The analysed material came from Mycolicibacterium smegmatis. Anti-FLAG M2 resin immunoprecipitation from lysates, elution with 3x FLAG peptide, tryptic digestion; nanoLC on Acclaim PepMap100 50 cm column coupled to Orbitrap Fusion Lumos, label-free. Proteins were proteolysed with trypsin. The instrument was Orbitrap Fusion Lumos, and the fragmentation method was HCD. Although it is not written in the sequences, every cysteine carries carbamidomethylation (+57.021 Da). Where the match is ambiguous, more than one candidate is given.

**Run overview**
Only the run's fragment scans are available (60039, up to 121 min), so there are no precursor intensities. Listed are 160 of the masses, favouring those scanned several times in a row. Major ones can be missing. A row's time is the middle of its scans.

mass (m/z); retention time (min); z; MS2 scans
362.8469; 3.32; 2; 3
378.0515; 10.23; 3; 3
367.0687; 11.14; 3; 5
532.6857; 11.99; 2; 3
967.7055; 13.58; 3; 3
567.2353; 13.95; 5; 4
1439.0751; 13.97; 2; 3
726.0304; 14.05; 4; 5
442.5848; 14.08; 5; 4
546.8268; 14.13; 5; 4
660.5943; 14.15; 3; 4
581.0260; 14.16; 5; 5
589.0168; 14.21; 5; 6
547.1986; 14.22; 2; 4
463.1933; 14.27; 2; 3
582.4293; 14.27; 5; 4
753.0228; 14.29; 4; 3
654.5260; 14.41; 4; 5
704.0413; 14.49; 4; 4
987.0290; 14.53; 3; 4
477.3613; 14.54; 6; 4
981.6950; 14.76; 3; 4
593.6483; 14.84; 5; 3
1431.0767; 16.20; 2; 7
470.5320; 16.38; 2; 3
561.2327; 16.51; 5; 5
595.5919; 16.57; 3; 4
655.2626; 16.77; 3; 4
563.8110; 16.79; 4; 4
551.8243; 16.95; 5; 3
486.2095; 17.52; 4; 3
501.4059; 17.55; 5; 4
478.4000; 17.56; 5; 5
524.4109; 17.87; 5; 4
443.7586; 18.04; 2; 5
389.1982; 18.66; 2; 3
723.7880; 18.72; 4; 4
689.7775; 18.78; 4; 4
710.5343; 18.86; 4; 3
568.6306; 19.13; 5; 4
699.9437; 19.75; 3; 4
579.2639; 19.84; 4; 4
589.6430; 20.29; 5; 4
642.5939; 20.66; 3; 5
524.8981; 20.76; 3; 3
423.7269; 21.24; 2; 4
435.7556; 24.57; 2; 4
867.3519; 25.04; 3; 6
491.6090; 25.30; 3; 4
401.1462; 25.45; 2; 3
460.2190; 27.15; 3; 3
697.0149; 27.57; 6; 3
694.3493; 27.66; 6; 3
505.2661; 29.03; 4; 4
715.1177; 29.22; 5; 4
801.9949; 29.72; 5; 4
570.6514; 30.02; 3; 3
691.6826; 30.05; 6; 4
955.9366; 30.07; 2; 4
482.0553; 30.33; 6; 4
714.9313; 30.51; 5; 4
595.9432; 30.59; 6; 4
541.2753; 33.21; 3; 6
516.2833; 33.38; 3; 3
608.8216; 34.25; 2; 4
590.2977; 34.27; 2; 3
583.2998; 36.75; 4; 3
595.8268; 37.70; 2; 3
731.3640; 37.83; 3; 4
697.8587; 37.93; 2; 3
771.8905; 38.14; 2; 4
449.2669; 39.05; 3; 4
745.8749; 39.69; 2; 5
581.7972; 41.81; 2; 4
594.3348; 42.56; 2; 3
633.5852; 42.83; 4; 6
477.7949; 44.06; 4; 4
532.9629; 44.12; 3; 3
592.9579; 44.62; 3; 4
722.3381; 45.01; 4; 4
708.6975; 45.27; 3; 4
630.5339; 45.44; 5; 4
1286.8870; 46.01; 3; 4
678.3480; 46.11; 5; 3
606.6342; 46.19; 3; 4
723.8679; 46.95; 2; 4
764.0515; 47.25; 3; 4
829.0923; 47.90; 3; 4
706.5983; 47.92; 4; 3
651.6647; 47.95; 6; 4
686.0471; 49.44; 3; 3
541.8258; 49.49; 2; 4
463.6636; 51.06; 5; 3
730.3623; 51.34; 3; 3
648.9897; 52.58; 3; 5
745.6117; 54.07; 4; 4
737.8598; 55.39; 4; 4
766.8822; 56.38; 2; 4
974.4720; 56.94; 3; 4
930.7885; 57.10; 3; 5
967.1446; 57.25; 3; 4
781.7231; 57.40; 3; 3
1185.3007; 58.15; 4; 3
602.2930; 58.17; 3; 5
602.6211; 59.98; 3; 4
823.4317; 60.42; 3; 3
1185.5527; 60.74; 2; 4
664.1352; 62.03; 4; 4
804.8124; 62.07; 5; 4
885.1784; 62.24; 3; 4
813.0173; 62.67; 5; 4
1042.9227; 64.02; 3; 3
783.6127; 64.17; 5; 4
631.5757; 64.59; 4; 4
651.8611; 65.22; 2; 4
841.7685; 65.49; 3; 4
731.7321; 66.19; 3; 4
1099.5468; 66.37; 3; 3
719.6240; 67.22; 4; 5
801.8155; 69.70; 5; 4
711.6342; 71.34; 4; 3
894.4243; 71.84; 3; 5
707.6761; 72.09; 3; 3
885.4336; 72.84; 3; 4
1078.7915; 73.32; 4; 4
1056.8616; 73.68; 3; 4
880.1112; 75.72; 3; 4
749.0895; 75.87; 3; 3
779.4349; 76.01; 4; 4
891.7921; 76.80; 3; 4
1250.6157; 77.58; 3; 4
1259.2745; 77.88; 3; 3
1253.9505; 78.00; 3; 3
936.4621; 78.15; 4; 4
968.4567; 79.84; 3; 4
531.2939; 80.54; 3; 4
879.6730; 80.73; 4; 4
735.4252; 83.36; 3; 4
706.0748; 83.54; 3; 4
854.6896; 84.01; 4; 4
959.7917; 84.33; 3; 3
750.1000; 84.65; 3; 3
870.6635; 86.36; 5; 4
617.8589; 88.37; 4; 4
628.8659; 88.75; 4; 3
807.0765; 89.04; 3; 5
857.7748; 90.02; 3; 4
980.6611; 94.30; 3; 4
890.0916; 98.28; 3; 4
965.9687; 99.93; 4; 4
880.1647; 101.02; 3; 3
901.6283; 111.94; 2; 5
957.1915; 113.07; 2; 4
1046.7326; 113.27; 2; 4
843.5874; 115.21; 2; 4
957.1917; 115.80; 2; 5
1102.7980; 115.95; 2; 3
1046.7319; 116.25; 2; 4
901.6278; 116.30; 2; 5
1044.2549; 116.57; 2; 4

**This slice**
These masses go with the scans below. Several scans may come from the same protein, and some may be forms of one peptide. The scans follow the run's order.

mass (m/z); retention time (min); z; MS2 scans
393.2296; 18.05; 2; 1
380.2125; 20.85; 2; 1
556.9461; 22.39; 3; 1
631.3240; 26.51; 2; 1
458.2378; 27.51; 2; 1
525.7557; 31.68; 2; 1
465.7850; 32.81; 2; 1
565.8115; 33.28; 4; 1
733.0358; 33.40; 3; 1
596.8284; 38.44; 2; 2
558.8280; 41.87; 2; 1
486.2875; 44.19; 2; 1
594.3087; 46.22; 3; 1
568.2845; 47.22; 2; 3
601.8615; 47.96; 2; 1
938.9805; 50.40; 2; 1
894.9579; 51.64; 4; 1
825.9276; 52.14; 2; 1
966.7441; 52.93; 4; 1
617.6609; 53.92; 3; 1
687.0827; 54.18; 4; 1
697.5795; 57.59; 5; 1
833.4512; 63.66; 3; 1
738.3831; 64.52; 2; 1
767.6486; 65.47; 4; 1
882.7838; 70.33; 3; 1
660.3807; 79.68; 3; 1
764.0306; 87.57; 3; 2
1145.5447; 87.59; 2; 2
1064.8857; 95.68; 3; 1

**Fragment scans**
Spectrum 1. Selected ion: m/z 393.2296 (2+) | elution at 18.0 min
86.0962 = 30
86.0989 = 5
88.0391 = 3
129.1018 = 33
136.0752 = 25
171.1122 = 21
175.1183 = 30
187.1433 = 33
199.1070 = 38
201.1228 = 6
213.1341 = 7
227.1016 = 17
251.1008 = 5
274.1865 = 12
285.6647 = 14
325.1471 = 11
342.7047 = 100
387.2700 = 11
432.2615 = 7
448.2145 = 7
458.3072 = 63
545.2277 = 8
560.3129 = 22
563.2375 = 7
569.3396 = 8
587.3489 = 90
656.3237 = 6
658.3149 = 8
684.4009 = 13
First choice: TPEALVR
Match confidence: 99%
Assigned peaks: 342.7047 = y6++; 587.3489 = y5; 458.3072 = y4; 199.1070 = b2; 86.0962 = imm. L/I; 175.1183 = y1; 171.1122 = a2; 227.1016 = PE internal; 285.6647 = y5-NH3++; 684.4009 = y6; 274.1865 = y2; 387.2700 = y3; 569.3396 = y5-H2O

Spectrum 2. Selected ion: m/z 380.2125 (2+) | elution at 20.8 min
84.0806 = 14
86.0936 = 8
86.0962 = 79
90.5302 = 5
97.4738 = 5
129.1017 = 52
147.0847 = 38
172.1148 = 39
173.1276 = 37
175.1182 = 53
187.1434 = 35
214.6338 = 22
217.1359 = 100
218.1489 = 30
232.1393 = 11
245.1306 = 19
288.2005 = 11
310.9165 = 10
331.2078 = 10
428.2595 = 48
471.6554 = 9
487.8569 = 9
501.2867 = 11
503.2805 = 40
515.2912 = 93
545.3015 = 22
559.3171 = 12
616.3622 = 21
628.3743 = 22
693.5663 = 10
First choice: MLSPVGR
Match confidence: 99%
Assigned peaks: 217.1359 = a2; 515.2912 = y5; 86.0962 = imm. L/I; 175.1182 = y1; 428.2595 = y4; 214.6338 = y4++; 628.3743 = y6; 245.1306 = b2; 232.1393 = y2; 331.2078 = y3

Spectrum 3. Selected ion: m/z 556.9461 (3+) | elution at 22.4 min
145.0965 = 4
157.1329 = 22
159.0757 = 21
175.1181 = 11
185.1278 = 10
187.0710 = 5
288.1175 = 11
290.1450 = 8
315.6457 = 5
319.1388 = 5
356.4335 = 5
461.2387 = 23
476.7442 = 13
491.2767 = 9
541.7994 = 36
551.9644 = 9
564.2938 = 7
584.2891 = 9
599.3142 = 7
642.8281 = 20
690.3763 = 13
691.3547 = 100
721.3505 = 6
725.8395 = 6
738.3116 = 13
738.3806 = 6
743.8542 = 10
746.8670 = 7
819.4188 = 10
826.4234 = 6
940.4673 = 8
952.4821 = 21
First choice: TGEPSDTPLPVREDR
Match confidence: 99%
Assigned peaks: 691.3547 = y12++; 541.7994 = y9++; 461.2387 = y12+++; 159.0757 = b2; 642.8281 = y11++; 175.1181 = y1; 288.1175 = b3; 491.2767 = y8++; 290.1450 = y2; 599.3142 = y10++; 746.8670 = y13-H2O++; 187.0710 = GE internal

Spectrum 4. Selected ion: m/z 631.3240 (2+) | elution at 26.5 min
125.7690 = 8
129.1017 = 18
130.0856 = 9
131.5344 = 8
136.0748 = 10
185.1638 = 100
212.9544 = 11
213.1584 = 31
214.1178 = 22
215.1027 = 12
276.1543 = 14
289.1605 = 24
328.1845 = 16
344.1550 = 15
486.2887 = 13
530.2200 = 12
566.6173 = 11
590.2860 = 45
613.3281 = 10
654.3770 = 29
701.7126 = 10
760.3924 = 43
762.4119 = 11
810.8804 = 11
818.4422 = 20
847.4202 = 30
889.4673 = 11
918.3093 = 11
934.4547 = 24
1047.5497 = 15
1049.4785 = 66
First choice: LVDSSGLSVDNR
Match confidence: 99%
Assigned peaks: 185.1638 = a2; 1049.4785 = y10; 590.2860 = y5; 760.3924 = y7; 213.1584 = b2; 847.4202 = y8; 289.1605 = y2; 934.4547 = y9; 328.1845 = b3; 215.1027 = VD internal

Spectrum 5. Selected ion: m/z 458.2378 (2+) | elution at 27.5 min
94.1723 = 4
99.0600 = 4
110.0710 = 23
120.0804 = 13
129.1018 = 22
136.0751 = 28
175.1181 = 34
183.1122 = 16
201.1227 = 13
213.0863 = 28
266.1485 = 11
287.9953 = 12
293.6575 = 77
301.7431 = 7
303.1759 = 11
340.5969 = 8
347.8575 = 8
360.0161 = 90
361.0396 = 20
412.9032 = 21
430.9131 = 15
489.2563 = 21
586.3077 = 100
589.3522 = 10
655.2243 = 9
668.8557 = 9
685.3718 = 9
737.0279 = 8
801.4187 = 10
First choice: ETVPWQR
Match confidence: 99%
Assigned peaks: 586.3077 = y4; 293.6575 = y4++; 175.1181 = y1; 213.0863 = b2-H2O; 489.2563 = y3; 183.1122 = TV-H2O internal; 201.1227 = TV internal; 303.1759 = y2; 685.3718 = y5

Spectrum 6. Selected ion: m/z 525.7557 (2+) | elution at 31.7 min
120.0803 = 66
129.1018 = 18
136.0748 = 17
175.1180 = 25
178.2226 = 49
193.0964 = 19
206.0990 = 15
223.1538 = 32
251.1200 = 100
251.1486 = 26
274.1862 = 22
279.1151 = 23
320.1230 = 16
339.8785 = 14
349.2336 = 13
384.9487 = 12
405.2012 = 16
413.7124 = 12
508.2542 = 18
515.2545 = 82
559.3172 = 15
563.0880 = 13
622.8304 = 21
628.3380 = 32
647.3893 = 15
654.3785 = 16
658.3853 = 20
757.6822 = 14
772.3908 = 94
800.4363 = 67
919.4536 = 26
First choice: MFGSLPEGGR
Match confidence: 99%
Assigned peaks: 251.1200 = a2; 772.3908 = y8; 515.2545 = y5; 120.0803 = imm. F; 628.3380 = y6; 919.4536 = y9; 175.1180 = y1; 279.1151 = b2

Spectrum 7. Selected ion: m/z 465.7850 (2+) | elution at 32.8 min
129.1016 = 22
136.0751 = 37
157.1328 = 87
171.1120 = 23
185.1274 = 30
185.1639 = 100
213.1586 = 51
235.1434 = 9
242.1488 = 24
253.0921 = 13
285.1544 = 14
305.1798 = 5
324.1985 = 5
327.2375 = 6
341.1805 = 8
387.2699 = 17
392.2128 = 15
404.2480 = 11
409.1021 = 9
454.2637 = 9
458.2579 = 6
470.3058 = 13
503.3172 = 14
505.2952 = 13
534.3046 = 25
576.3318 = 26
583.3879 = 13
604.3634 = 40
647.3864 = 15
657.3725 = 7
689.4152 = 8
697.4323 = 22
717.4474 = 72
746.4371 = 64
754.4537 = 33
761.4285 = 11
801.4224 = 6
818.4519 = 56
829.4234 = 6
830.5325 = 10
First choice: unidentified
A peptide near this m/z would explain some peaks: IGNLM(+15.99)LVR [z=2] - 171.1120 = b2; 285.1544 = b3; 387.2699 = y3; 534.3046 = y4; 647.3864 = y5; 761.4285 = y6; 818.4519 = y7

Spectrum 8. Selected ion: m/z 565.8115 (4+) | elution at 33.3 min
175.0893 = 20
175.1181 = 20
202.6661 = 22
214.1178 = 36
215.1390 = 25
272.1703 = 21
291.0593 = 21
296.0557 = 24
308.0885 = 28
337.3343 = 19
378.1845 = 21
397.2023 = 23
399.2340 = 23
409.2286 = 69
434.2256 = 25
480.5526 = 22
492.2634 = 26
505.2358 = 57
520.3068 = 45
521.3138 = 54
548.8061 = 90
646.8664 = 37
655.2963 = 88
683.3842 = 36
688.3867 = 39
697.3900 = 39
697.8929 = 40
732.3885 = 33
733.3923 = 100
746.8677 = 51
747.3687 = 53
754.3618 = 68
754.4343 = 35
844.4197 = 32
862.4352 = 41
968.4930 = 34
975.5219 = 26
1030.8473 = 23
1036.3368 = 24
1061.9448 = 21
First choice: RIEQGVGKDIPVTLVMDHPR
Match confidence: 99%
Assigned peaks: 548.8061 = b10++; 655.2963 = y5; 409.2286 = y3; 754.3618 = y6; 697.8929 = b13++ isotope; 697.3900 = b13++; 688.3867 = b13-H2O++; 646.8664 = b12++; 683.3842 = b6; 214.1178 = GVG internal; 968.4930 = y8; 492.2634 = b9++; 215.1390 = TL internal; 434.2256 = y7++; 399.2340 = b3; 272.1703 = y2; 175.1181 = y1

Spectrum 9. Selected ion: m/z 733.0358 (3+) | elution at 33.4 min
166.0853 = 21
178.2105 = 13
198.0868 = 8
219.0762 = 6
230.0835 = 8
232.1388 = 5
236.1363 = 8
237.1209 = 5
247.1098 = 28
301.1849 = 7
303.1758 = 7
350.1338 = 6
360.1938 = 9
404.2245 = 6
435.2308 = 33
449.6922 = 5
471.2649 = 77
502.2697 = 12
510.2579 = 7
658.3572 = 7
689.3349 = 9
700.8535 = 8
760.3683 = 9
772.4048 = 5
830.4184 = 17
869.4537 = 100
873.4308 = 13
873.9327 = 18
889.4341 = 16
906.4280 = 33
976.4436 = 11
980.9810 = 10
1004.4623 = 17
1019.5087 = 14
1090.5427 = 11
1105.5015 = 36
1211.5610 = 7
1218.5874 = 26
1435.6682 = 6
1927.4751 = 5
First choice: GSAINQDGASGGLTVPNGVAQQR
Match confidence: 60%
Other candidates: none of these (prob. 40%)
Assigned peaks: 869.4537 = y8; 435.2308 = y8++; 502.2697 = y4; 198.0868 = b3-H2O; 658.3572 = y6; 1211.5610 = b14-H2O; 303.1758 = y2; 772.4048 = y7
Looks chimeric with: VM(+15.99)ITDGVDDVAASR [z=2] - 247.1098 = b2; 360.1938 = b3; 404.2245 = y4; 889.4341 = y9; 1004.4623 = y10; 1105.5015 = y11; 1218.5874 = y12

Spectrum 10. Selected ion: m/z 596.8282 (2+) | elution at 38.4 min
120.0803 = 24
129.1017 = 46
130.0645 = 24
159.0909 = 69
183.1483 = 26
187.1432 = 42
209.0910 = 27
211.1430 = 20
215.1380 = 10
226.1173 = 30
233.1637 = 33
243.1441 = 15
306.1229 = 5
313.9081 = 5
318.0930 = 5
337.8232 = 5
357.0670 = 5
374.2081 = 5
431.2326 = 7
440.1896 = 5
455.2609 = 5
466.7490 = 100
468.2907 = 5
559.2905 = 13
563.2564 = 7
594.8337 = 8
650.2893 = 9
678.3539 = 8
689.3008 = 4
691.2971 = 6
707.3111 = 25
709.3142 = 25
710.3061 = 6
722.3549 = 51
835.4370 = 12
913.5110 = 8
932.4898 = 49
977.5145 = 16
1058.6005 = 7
First choice: FLPLYQQAGR
Match confidence: 99%
Assigned peaks: 466.7490 = y8++; 722.3549 = y6; 932.4898 = y8; 233.1637 = a2; 120.0803 = imm. F; 559.2905 = y5; 835.4370 = y7; 431.2326 = y4; 374.2081 = PLY internal

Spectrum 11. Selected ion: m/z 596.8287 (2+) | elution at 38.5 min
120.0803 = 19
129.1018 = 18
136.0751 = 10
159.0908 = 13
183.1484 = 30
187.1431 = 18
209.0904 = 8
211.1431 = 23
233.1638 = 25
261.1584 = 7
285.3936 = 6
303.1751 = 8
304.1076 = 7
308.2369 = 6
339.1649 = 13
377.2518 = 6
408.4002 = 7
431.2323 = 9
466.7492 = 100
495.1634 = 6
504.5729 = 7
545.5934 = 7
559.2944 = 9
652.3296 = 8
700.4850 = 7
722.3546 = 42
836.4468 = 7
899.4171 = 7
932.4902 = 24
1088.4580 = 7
The same precursor as scan 10 and at about the same time. The peaks in common include scan 10's y4, y5, y6, y8 and y8++.
First choice: FLPLYQQAGR
Match confidence: 99%
Assigned peaks: 466.7492 = y8++; 722.3546 = y6; 183.1484 = LP-CO internal; 233.1638 = a2; 932.4902 = y8; 211.1431 = LP internal; 120.0803 = imm. F; 136.0751 = imm. Y; 559.2944 = y5; 431.2323 = y4; 303.1751 = y3; 261.1584 = b2

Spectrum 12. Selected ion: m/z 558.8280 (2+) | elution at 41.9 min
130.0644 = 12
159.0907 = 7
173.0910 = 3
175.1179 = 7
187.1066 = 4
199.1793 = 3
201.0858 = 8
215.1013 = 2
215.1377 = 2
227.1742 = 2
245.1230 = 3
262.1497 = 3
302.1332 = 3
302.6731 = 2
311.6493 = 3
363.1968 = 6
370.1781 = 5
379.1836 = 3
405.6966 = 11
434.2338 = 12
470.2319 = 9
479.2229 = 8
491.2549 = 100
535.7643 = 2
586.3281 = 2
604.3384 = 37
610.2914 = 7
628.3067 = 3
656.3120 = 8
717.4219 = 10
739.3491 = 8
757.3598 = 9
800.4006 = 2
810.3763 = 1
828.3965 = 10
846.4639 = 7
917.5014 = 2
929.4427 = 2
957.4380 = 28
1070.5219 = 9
First choice: TIGALRAATSR
Match confidence: 90%
Assigned peaks: 434.2338 = y4; 175.1179 = y1; 363.1968 = y3; 262.1497 = y2; 245.1230 = y2-NH3; 215.1377 = b2

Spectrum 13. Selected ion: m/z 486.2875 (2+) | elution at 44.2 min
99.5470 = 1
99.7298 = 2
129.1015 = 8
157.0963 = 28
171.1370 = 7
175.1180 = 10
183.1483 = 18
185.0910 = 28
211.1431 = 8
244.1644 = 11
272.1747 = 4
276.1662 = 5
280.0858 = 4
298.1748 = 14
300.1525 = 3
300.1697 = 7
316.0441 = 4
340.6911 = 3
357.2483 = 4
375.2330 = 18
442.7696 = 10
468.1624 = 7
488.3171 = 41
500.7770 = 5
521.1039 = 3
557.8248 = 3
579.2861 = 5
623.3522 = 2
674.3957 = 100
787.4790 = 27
First choice: SPIWLVTR
Match confidence: 99%
Assigned peaks: 674.3957 = y5; 488.3171 = y4; 157.0963 = a2; 185.0910 = b2; 787.4790 = y6; 375.2330 = y3; 183.1483 = PI-CO internal; 298.1748 = b3; 442.7696 = y7++; 175.1180 = y1; 211.1431 = PI internal; 300.1697 = IW internal; 276.1662 = y2; 272.1747 = IW-CO internal

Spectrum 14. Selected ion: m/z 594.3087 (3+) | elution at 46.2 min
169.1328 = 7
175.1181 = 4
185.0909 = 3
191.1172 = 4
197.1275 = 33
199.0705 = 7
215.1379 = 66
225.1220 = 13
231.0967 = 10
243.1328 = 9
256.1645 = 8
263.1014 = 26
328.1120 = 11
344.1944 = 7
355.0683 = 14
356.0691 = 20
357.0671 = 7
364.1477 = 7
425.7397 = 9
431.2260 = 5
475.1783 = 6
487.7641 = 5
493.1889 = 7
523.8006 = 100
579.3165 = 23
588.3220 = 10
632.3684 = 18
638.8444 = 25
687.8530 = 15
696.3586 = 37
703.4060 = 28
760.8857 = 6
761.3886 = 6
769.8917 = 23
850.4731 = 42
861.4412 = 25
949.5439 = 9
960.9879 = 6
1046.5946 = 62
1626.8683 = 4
First choice: ELFDTEPVFAETVRK
Match confidence: 99%
Assigned peaks: 523.8006 = y9++; 215.1379 = a2; 1046.5946 = y9; 850.4731 = y7; 696.3586 = y12++; 197.1275 = PV internal; 703.4060 = y6; 263.1014 = FD internal; 638.8444 = y11++; 579.3165 = y10-H2O++; 769.8917 = y13++; 632.3684 = y5; 225.1220 = b2-H2O; 231.0967 = TE internal; 588.3220 = y10++; 243.1328 = b2; 949.5439 = y8; 425.7397 = y7++; 169.1328 = PV-CO internal; 493.1889 = FDTE internal; 344.1944 = PVF internal; 364.1477 = FDT internal; 761.3886 = y13-H2O++ isotope; 760.8857 = y13-H2O++

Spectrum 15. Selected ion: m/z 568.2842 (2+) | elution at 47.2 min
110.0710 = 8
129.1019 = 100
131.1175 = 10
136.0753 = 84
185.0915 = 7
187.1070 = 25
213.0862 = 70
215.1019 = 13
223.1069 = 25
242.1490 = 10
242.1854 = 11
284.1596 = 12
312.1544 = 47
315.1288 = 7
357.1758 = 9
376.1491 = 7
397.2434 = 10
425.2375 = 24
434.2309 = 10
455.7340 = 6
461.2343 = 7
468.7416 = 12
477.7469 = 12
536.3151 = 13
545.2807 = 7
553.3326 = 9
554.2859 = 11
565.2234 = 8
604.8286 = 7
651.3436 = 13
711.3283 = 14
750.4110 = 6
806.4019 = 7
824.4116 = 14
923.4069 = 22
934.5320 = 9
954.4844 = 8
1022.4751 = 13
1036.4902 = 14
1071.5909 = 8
First choice: VDPFSVSAADK
Match confidence: 60%
Other candidates: none of these (prob. 40%)
Assigned peaks: 129.1019 = y1-H2O; 312.1544 = b3; 187.1070 = a2; 1036.4902 = y10; 824.4116 = y8; 215.1019 = b2; 284.1596 = a3; 461.2343 = y9++; 806.4019 = y8-H2O

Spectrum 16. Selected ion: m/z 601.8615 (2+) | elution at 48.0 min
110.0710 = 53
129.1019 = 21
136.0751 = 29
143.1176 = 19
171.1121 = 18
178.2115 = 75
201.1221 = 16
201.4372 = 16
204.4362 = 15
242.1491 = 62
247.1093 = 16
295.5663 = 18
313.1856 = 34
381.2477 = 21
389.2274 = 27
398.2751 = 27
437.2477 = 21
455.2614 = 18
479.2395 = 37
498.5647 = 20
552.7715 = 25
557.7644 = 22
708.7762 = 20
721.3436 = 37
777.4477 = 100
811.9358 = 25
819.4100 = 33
First choice: GLAALPVTYIGK
Match confidence: 75%
Other candidates: none of these (prob. 25%)
Assigned peaks: 777.4477 = y7; 242.1491 = b3; 313.1856 = b4; 136.0751 = imm. Y; 389.2274 = y7++; 129.1019 = y1-H2O; 381.2477 = ALPV internal; 143.1176 = a2; 171.1121 = b2

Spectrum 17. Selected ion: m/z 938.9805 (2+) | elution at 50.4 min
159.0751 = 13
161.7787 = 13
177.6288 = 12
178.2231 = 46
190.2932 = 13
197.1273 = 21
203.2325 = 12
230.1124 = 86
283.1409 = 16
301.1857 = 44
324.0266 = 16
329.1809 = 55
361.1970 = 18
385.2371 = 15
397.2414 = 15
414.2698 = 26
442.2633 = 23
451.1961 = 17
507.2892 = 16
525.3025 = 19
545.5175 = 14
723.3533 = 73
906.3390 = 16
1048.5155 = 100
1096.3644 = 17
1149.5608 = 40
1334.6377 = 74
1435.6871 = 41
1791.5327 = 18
First choice: TGAVLTGQTPLDAQYWR
Match confidence: 99%
Assigned peaks: 1048.5155 = y8; 230.1124 = b3; 1334.6377 = y11; 723.3533 = y5; 329.1809 = b4; 301.1857 = a4; 1435.6871 = y12; 1149.5608 = y9; 414.2698 = a5; 442.2633 = b5; 525.3025 = b6-H2O; 361.1970 = y2; 159.0751 = b2

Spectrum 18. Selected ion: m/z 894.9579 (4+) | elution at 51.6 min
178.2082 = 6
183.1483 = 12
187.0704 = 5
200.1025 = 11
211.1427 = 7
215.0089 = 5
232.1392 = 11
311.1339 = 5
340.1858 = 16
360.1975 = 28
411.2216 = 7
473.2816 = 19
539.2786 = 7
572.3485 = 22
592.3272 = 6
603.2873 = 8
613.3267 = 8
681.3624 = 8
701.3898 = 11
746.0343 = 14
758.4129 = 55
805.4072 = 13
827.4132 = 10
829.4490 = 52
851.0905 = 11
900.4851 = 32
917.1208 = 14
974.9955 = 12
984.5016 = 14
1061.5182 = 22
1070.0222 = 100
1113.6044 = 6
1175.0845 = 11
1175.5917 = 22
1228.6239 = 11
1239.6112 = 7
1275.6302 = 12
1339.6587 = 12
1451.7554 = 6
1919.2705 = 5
First choice: AGLRPADVGYLEAHGTGTSLGDPIEAQAAGEVLGAGR
Match confidence: 90%
Assigned peaks: 1070.0222 = b22++; 758.4129 = y8; 829.4490 = y9; 900.4851 = y10; 360.1975 = y4; 1061.5182 = b22-NH3++; 1175.5917 = b24++ isotope; 572.3485 = y6; 473.2816 = y5; 340.1858 = PIE internal; 746.0343 = b23+++; 183.1483 = PI-CO internal; 974.9955 = b20-H2O++; 1228.6239 = y13; 200.1025 = AQ internal; 232.1392 = y2; 701.3898 = y7; 1175.0845 = b24++; 681.3624 = b7; 539.2786 = PIEAQ internal; 1239.6112 = b25++; 411.2216 = PIEA internal; 211.1427 = PI internal; 1113.6044 = b11; 187.0704 = AD internal

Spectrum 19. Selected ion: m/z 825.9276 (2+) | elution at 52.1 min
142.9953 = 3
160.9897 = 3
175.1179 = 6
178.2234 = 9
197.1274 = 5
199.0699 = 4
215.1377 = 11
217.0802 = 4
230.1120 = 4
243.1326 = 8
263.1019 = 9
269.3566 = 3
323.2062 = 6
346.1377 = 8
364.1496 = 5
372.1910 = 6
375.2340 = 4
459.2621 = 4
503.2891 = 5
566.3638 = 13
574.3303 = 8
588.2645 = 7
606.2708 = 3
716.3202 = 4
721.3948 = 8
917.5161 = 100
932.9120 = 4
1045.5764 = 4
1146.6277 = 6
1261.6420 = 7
First choice: ELFDTQPVFAQTVR
Match confidence: 99%
Assigned peaks: 917.5161 = y8; 215.1377 = a2; 263.1019 = FD internal; 243.1326 = b2; 574.3303 = y5; 721.3948 = y6; 346.1377 = FDT-H2O internal; 588.2645 = b5-H2O; 1261.6420 = y11; 372.1910 = b3-H2O; 175.1179 = y1; 1146.6277 = y10; 197.1274 = PV internal; 503.2891 = y4; 364.1496 = FDT internal; 217.0802 = DT internal; 199.0699 = DT-H2O internal; 375.2340 = y3; 1045.5764 = y9; 716.3202 = b6-H2O; 230.1120 = TQ internal; 459.2621 = y8++; 606.2708 = b5

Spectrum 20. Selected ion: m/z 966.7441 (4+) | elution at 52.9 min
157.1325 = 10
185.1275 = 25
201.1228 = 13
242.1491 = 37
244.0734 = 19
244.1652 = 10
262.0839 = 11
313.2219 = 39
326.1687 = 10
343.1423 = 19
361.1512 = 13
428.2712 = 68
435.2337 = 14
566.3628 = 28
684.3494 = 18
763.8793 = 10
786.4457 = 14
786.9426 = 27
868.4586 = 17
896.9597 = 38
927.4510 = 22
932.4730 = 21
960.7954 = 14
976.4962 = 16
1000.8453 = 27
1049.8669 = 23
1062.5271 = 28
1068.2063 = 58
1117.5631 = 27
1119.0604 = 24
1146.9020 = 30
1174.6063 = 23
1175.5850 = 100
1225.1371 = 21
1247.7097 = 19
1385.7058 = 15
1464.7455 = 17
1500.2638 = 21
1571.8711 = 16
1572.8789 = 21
First choice: IAGVSSFGFAGTNAHVILEEAPAVGTPATTEPVEDPRR
Match confidence: 90%
Assigned peaks: 428.2712 = y3; 1068.2063 = y31+++; 896.9597 = y17++; 242.1491 = b3; 185.1275 = b2; 1174.6063 = y22++; 932.4730 = y18++; 684.3494 = y12++; 868.4586 = y7; 976.4962 = y28+++; 326.1687 = EPV internal; 157.1325 = a2

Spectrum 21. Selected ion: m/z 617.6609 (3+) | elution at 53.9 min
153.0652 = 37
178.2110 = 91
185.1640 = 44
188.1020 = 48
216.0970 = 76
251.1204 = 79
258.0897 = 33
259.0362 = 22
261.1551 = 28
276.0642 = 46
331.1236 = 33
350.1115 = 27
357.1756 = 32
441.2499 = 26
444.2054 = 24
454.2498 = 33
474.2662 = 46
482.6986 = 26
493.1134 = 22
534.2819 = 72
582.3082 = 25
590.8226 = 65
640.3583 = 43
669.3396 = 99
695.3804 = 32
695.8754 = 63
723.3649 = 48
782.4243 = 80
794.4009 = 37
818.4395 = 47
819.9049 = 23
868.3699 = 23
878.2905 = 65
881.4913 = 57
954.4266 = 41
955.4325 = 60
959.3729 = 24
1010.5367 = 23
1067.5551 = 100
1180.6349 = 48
First choice: NTDLQVLGEVLSQAHAR
Match confidence: 99%
Assigned peaks: 1067.5551 = y10; 669.3396 = y6; 782.4243 = y7; 216.0970 = b2; 534.2819 = y10++; 590.8226 = y11++; 695.8754 = y13-NH3++; 881.4913 = y8; 1180.6349 = y11; 188.1020 = a2; 818.4395 = y15++; 640.3583 = y12++; 794.4009 = b15-H2O++; 331.1236 = b3; 454.2498 = y4; 695.3804 = y13-H2O++; 357.1756 = DLQ internal; 441.2499 = y8++; 582.3082 = y5; 444.2054 = b4; 1010.5367 = y9

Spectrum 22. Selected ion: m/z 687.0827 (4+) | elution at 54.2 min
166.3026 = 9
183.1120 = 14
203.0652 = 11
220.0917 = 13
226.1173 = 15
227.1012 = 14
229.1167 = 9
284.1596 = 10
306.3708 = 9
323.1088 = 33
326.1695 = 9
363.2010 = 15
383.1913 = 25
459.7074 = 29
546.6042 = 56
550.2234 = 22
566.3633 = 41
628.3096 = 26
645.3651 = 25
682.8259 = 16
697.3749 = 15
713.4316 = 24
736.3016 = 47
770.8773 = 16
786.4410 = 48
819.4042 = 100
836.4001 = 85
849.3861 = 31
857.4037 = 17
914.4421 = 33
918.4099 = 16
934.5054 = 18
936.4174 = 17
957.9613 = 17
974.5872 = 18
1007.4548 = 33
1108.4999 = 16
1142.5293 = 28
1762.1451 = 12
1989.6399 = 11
First choice: RYDDWLSATPGLDIADVCHTAGVGR
Match confidence: 90%
Assigned peaks: 819.4042 = y16++; 546.6042 = y16+++; 736.3016 = b5; 1007.4548 = b8; 849.3861 = b6; 459.7074 = b7-H2O++; 1142.5293 = y11; 628.3096 = y12++; 383.1913 = PGLD internal; 550.2234 = b4; 857.4037 = y8; 936.4174 = b7; 770.8773 = y15++; 682.8259 = precursor-NH3++++; 1108.4999 = b9; 918.4099 = b7-H2O; 697.3749 = y7; 229.1167 = LD internal

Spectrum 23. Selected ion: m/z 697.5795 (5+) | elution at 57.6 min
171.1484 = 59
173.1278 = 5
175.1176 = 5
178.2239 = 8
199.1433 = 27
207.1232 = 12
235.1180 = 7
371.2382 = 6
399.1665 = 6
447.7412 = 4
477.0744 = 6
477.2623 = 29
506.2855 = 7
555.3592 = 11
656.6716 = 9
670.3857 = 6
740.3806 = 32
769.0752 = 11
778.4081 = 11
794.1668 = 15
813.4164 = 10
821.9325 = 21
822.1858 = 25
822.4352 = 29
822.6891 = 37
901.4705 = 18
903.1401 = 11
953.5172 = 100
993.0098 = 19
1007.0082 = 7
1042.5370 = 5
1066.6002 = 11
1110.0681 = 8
First choice: VVLSLQHGVLPQSLHFENPSPHIPWDALPVR selected as M+1
Match confidence: 55%
Other candidates: none of these (prob. 45%)
Assigned peaks: 953.5172 = y8; 171.1484 = a2; 477.2623 = y8++; 199.1433 = b2; 207.1232 = PH-CO internal; 1066.6002 = y9; 555.3592 = y5; 235.1180 = PH internal; 371.2382 = y3; 670.3857 = y6; 399.1665 = PWD internal; 175.1176 = y1

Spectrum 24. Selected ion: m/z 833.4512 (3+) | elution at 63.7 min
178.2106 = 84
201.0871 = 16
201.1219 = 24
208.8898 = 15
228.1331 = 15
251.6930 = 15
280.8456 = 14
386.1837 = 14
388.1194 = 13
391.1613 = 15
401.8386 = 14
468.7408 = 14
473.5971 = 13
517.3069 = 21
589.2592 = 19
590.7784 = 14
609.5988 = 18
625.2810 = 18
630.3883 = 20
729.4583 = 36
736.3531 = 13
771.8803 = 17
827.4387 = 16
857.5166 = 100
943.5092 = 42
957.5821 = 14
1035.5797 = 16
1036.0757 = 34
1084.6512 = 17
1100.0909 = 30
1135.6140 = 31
First choice: EVAEALGRPQSFEGAVGAVLTQLR
Match confidence: 90%
Assigned peaks: 857.5166 = y8; 943.5092 = y18++; 729.4583 = y6; 1036.0757 = y20++ isotope; 1135.6140 = y22++; 1100.0909 = y21++; 201.1219 = a2; 517.3069 = y4; 630.3883 = y5; 589.2592 = PQSFE internal; 771.8803 = b15++; 1084.6512 = y11; 1035.5797 = y20++; 201.0871 = AE internal; 827.4387 = precursor-H2O+++; 228.1331 = GAV internal; 736.3531 = b14++

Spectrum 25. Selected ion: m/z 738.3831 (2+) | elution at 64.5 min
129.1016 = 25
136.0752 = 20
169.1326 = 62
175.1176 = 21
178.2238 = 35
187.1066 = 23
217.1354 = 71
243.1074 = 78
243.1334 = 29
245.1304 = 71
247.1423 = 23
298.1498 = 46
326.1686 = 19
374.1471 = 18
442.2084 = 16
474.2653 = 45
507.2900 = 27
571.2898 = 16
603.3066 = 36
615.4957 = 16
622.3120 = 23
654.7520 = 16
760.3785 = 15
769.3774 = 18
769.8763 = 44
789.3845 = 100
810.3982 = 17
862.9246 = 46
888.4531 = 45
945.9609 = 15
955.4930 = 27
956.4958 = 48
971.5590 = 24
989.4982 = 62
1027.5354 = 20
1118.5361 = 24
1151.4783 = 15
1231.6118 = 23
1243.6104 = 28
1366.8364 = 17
First choice: LMLETVWEGLER
Match confidence: 99%
Assigned peaks: 789.3845 = y6; 217.1354 = a2; 245.1304 = b2; 989.4982 = y8; 474.2653 = y4; 888.4531 = y7; 603.3066 = y5; 1118.5361 = y9; 175.1176 = y1
Looks chimeric with: AGNMLSVFFTDAPVHDFAAAK [z=3] - 243.1074 = b3; 374.1471 = b4; 507.2900 = y5; 622.3120 = y6; 955.4930 = y9

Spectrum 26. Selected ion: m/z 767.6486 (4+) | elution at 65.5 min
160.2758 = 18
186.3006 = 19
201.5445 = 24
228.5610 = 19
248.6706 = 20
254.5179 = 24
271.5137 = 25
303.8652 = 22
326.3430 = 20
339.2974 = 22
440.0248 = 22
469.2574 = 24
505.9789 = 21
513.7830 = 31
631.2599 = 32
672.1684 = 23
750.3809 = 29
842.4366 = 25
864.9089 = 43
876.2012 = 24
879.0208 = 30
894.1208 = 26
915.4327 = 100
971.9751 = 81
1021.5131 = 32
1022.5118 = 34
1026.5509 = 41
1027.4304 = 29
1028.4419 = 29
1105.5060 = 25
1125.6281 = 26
First choice: QLRDELSLAVLTNDIYTTEDADFLRR
Match confidence: 90%
Assigned peaks: 915.4327 = y15++; 971.9751 = y16++; 864.9089 = y14++; 1026.5509 = b9; 1022.5118 = y8 isotope; 1021.5131 = y8; 513.7830 = b9++; 750.3809 = y12++; 1125.6281 = b10; 842.4366 = b7; 1105.5060 = y9-NH3; 469.2574 = b8-H2O++

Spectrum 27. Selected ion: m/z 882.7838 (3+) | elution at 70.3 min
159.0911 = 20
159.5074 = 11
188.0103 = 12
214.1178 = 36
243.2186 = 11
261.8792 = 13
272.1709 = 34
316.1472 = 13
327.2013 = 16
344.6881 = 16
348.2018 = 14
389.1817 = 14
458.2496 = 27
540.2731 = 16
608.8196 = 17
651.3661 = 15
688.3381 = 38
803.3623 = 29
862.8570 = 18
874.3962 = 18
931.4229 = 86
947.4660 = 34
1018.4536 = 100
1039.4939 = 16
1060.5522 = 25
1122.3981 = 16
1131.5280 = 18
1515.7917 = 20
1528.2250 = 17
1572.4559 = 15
First choice: AAALELPHIWGGLADLSGADTEWPR
Match confidence: 99%
Assigned peaks: 1018.4536 = y9; 931.4229 = y8; 688.3381 = y5; 214.1178 = b3; 272.1709 = y2; 803.3623 = y6; 458.2496 = y3; 159.0911 = imm. W; 1515.7917 = b15; 1131.5280 = y10; 874.3962 = y7; 608.8196 = b12++; 327.2013 = b4; 1039.4939 = y19++; 348.2018 = LPH internal; 316.1472 = DLS internal

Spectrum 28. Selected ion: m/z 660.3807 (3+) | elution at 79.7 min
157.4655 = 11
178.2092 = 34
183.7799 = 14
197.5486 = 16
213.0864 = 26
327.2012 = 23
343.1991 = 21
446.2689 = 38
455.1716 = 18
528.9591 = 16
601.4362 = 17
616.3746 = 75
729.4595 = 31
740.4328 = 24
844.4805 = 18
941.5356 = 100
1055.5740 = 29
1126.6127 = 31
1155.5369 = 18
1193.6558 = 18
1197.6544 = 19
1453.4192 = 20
First choice: GLATALAAALANPDLGLITGR
Match confidence: 90%
Assigned peaks: 941.5356 = y9; 616.3746 = y6; 446.2689 = y4; 1126.6127 = y11; 729.4595 = y7; 1055.5740 = y10; 213.0864 = PD internal; 740.4328 = b9; 327.2012 = ALAA internal; 343.1991 = b4; 844.4805 = y8

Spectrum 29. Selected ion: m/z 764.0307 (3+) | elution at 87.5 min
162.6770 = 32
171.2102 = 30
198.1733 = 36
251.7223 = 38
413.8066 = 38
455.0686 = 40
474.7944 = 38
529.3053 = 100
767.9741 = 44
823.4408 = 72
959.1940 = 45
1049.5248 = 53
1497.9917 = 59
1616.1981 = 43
First choice: FGGFLDGIDGFDPEFFGISPR
Match confidence: 60%
Other candidates: none of these (prob. 40%)
Assigned peaks: 529.3053 = y5; 823.4408 = y7; 1049.5248 = y9

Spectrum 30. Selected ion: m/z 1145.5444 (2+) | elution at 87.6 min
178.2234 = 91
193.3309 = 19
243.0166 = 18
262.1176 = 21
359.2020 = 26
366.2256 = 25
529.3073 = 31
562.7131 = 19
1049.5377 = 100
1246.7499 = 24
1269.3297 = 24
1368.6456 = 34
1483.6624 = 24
First choice: FGGFLDGIDGFDPEFFGISPR
Match confidence: 90%
Assigned peaks: 1049.5377 = y9; 1368.6456 = y12; 529.3073 = y5; 359.2020 = y3; 262.1176 = b3

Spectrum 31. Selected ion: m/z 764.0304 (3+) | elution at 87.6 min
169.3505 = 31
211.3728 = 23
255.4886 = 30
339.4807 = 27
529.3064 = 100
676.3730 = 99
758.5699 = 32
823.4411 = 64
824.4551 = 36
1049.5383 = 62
First choice: FGGFLDGIDGFDPEFFGISPR
Match confidence: 60%
Other candidates: none of these (prob. 40%)
Assigned peaks: 529.3064 = y5; 676.3730 = y6; 823.4411 = y7; 1049.5383 = y9

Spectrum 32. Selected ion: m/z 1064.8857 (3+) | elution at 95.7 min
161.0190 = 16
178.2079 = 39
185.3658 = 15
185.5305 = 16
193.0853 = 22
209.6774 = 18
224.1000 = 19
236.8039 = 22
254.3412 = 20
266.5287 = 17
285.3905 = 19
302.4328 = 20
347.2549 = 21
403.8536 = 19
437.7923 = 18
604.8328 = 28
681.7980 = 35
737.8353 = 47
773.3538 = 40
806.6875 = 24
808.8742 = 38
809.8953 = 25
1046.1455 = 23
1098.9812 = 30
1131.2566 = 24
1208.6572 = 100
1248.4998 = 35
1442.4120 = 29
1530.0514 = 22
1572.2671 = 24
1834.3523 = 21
First choice: LVDCDGSSEAVDLLAALLAAPGIQEPEIAVR
Match confidence: 60%
Other candidates: none of these (prob. 40%)
Assigned peaks: 1208.6572 = y11; 1248.4998 = b12; 604.8328 = y11++

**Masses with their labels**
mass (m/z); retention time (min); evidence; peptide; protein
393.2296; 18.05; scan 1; TPEALVR; pks
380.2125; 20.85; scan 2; MLSPVGR; pks
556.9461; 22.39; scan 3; TGEPSDTPLPVREDR; pks
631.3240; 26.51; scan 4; LVDSSGLSVDNR; dacB
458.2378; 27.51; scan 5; ETVPWQR; pks
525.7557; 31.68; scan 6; MFGSLPEGGR; pks
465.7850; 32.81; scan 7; no label; -
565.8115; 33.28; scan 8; RIEQGVGKDIPVTLVMDHPR; pks
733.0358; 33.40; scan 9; GSAINQDGASGGLTVPNGVAQQR (uncertain); pks, if the peptide is right
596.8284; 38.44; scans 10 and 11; FLPLYQQAGR; pks
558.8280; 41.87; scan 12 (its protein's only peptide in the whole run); TIGALRAATSR; Phosphocarrier protein HPr (A0QU91) (rests on one peptide)
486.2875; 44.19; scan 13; SPIWLVTR; pks
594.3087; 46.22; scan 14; ELFDTEPVFAETVRK; pks
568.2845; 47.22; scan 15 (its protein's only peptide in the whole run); VDPFSVSAADK (uncertain); Modulator of DNA gyrase (A0R0P9), if the peptide is right (rests on one peptide)
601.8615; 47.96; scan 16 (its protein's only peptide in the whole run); GLAALPVTYIGK (uncertain); pgsA2, if the peptide is right (rests on one peptide)
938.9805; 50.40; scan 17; TGAVLTGQTPLDAQYWR; pks
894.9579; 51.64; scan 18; AGLRPADVGYLEAHGTGTSLGDPIEAQAAGEVLGAGR; pks
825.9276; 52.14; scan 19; ELFDTQPVFAQTVR; pks
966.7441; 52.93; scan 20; IAGVSSFGFAGTNAHVILEEAPAVGTPATTEPVEDPRR; pks
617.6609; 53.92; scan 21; NTDLQVLGEVLSQAHAR; pks
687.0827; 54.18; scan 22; RYDDWLSATPGLDIADVCHTAGVGR; pks
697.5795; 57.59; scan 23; VVLSLQHGVLPQSLHFENPSPHIPWDALPVR selected as M+1 (uncertain); pks, if the peptide is right
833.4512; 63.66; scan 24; EVAEALGRPQSFEGAVGAVLTQLR; dacB
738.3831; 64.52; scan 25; LMLETVWEGLER; pks
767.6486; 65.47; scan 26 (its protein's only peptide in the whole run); QLRDELSLAVLTNDIYTTEDADFLRR; ureG (rests on one peptide)
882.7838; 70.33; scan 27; AAALELPHIWGGLADLSGADTEWPR; pks
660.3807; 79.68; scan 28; GLATALAAALANPDLGLITGR; dacB
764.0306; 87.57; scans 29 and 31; FGGFLDGIDGFDPEFFGISPR (uncertain); pks, if the peptide is right
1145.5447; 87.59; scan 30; FGGFLDGIDGFDPEFFGISPR; pks
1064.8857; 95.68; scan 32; LVDCDGSSEAVDLLAALLAAPGIQEPEIAVR (uncertain); pks, if the peptide is right

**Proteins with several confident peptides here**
- Scans 1, 2, 3, 5, 6, 8, 10, 11, 13, 14, 17, 18, 19, 20, 21, 22, 25, 27 and 30: 18 peptides of Polyketide synthase (pks, Q3L885). These scans cover residues 306-342, 406-412, 418-455, 465-471, 560-574, 1083-1090, 1114-1138, 1169-1183, 1412-1421, 1508-1527, 1619-1639, 1650-1661, 1775-1781, 2030-2054, 2115-2128, 2220-2229, 2325-2341 and 2803-2819 of its 3652 residues. Scans 9, 23, 29, 31 and 32 may belong here too.
- Scans 4, 24 and 28: 3 peptides of Carboxypeptidase DacB (dacB, A0R596). These scans cover residues 70-90, 305-328 and 339-350 of its 460 residues.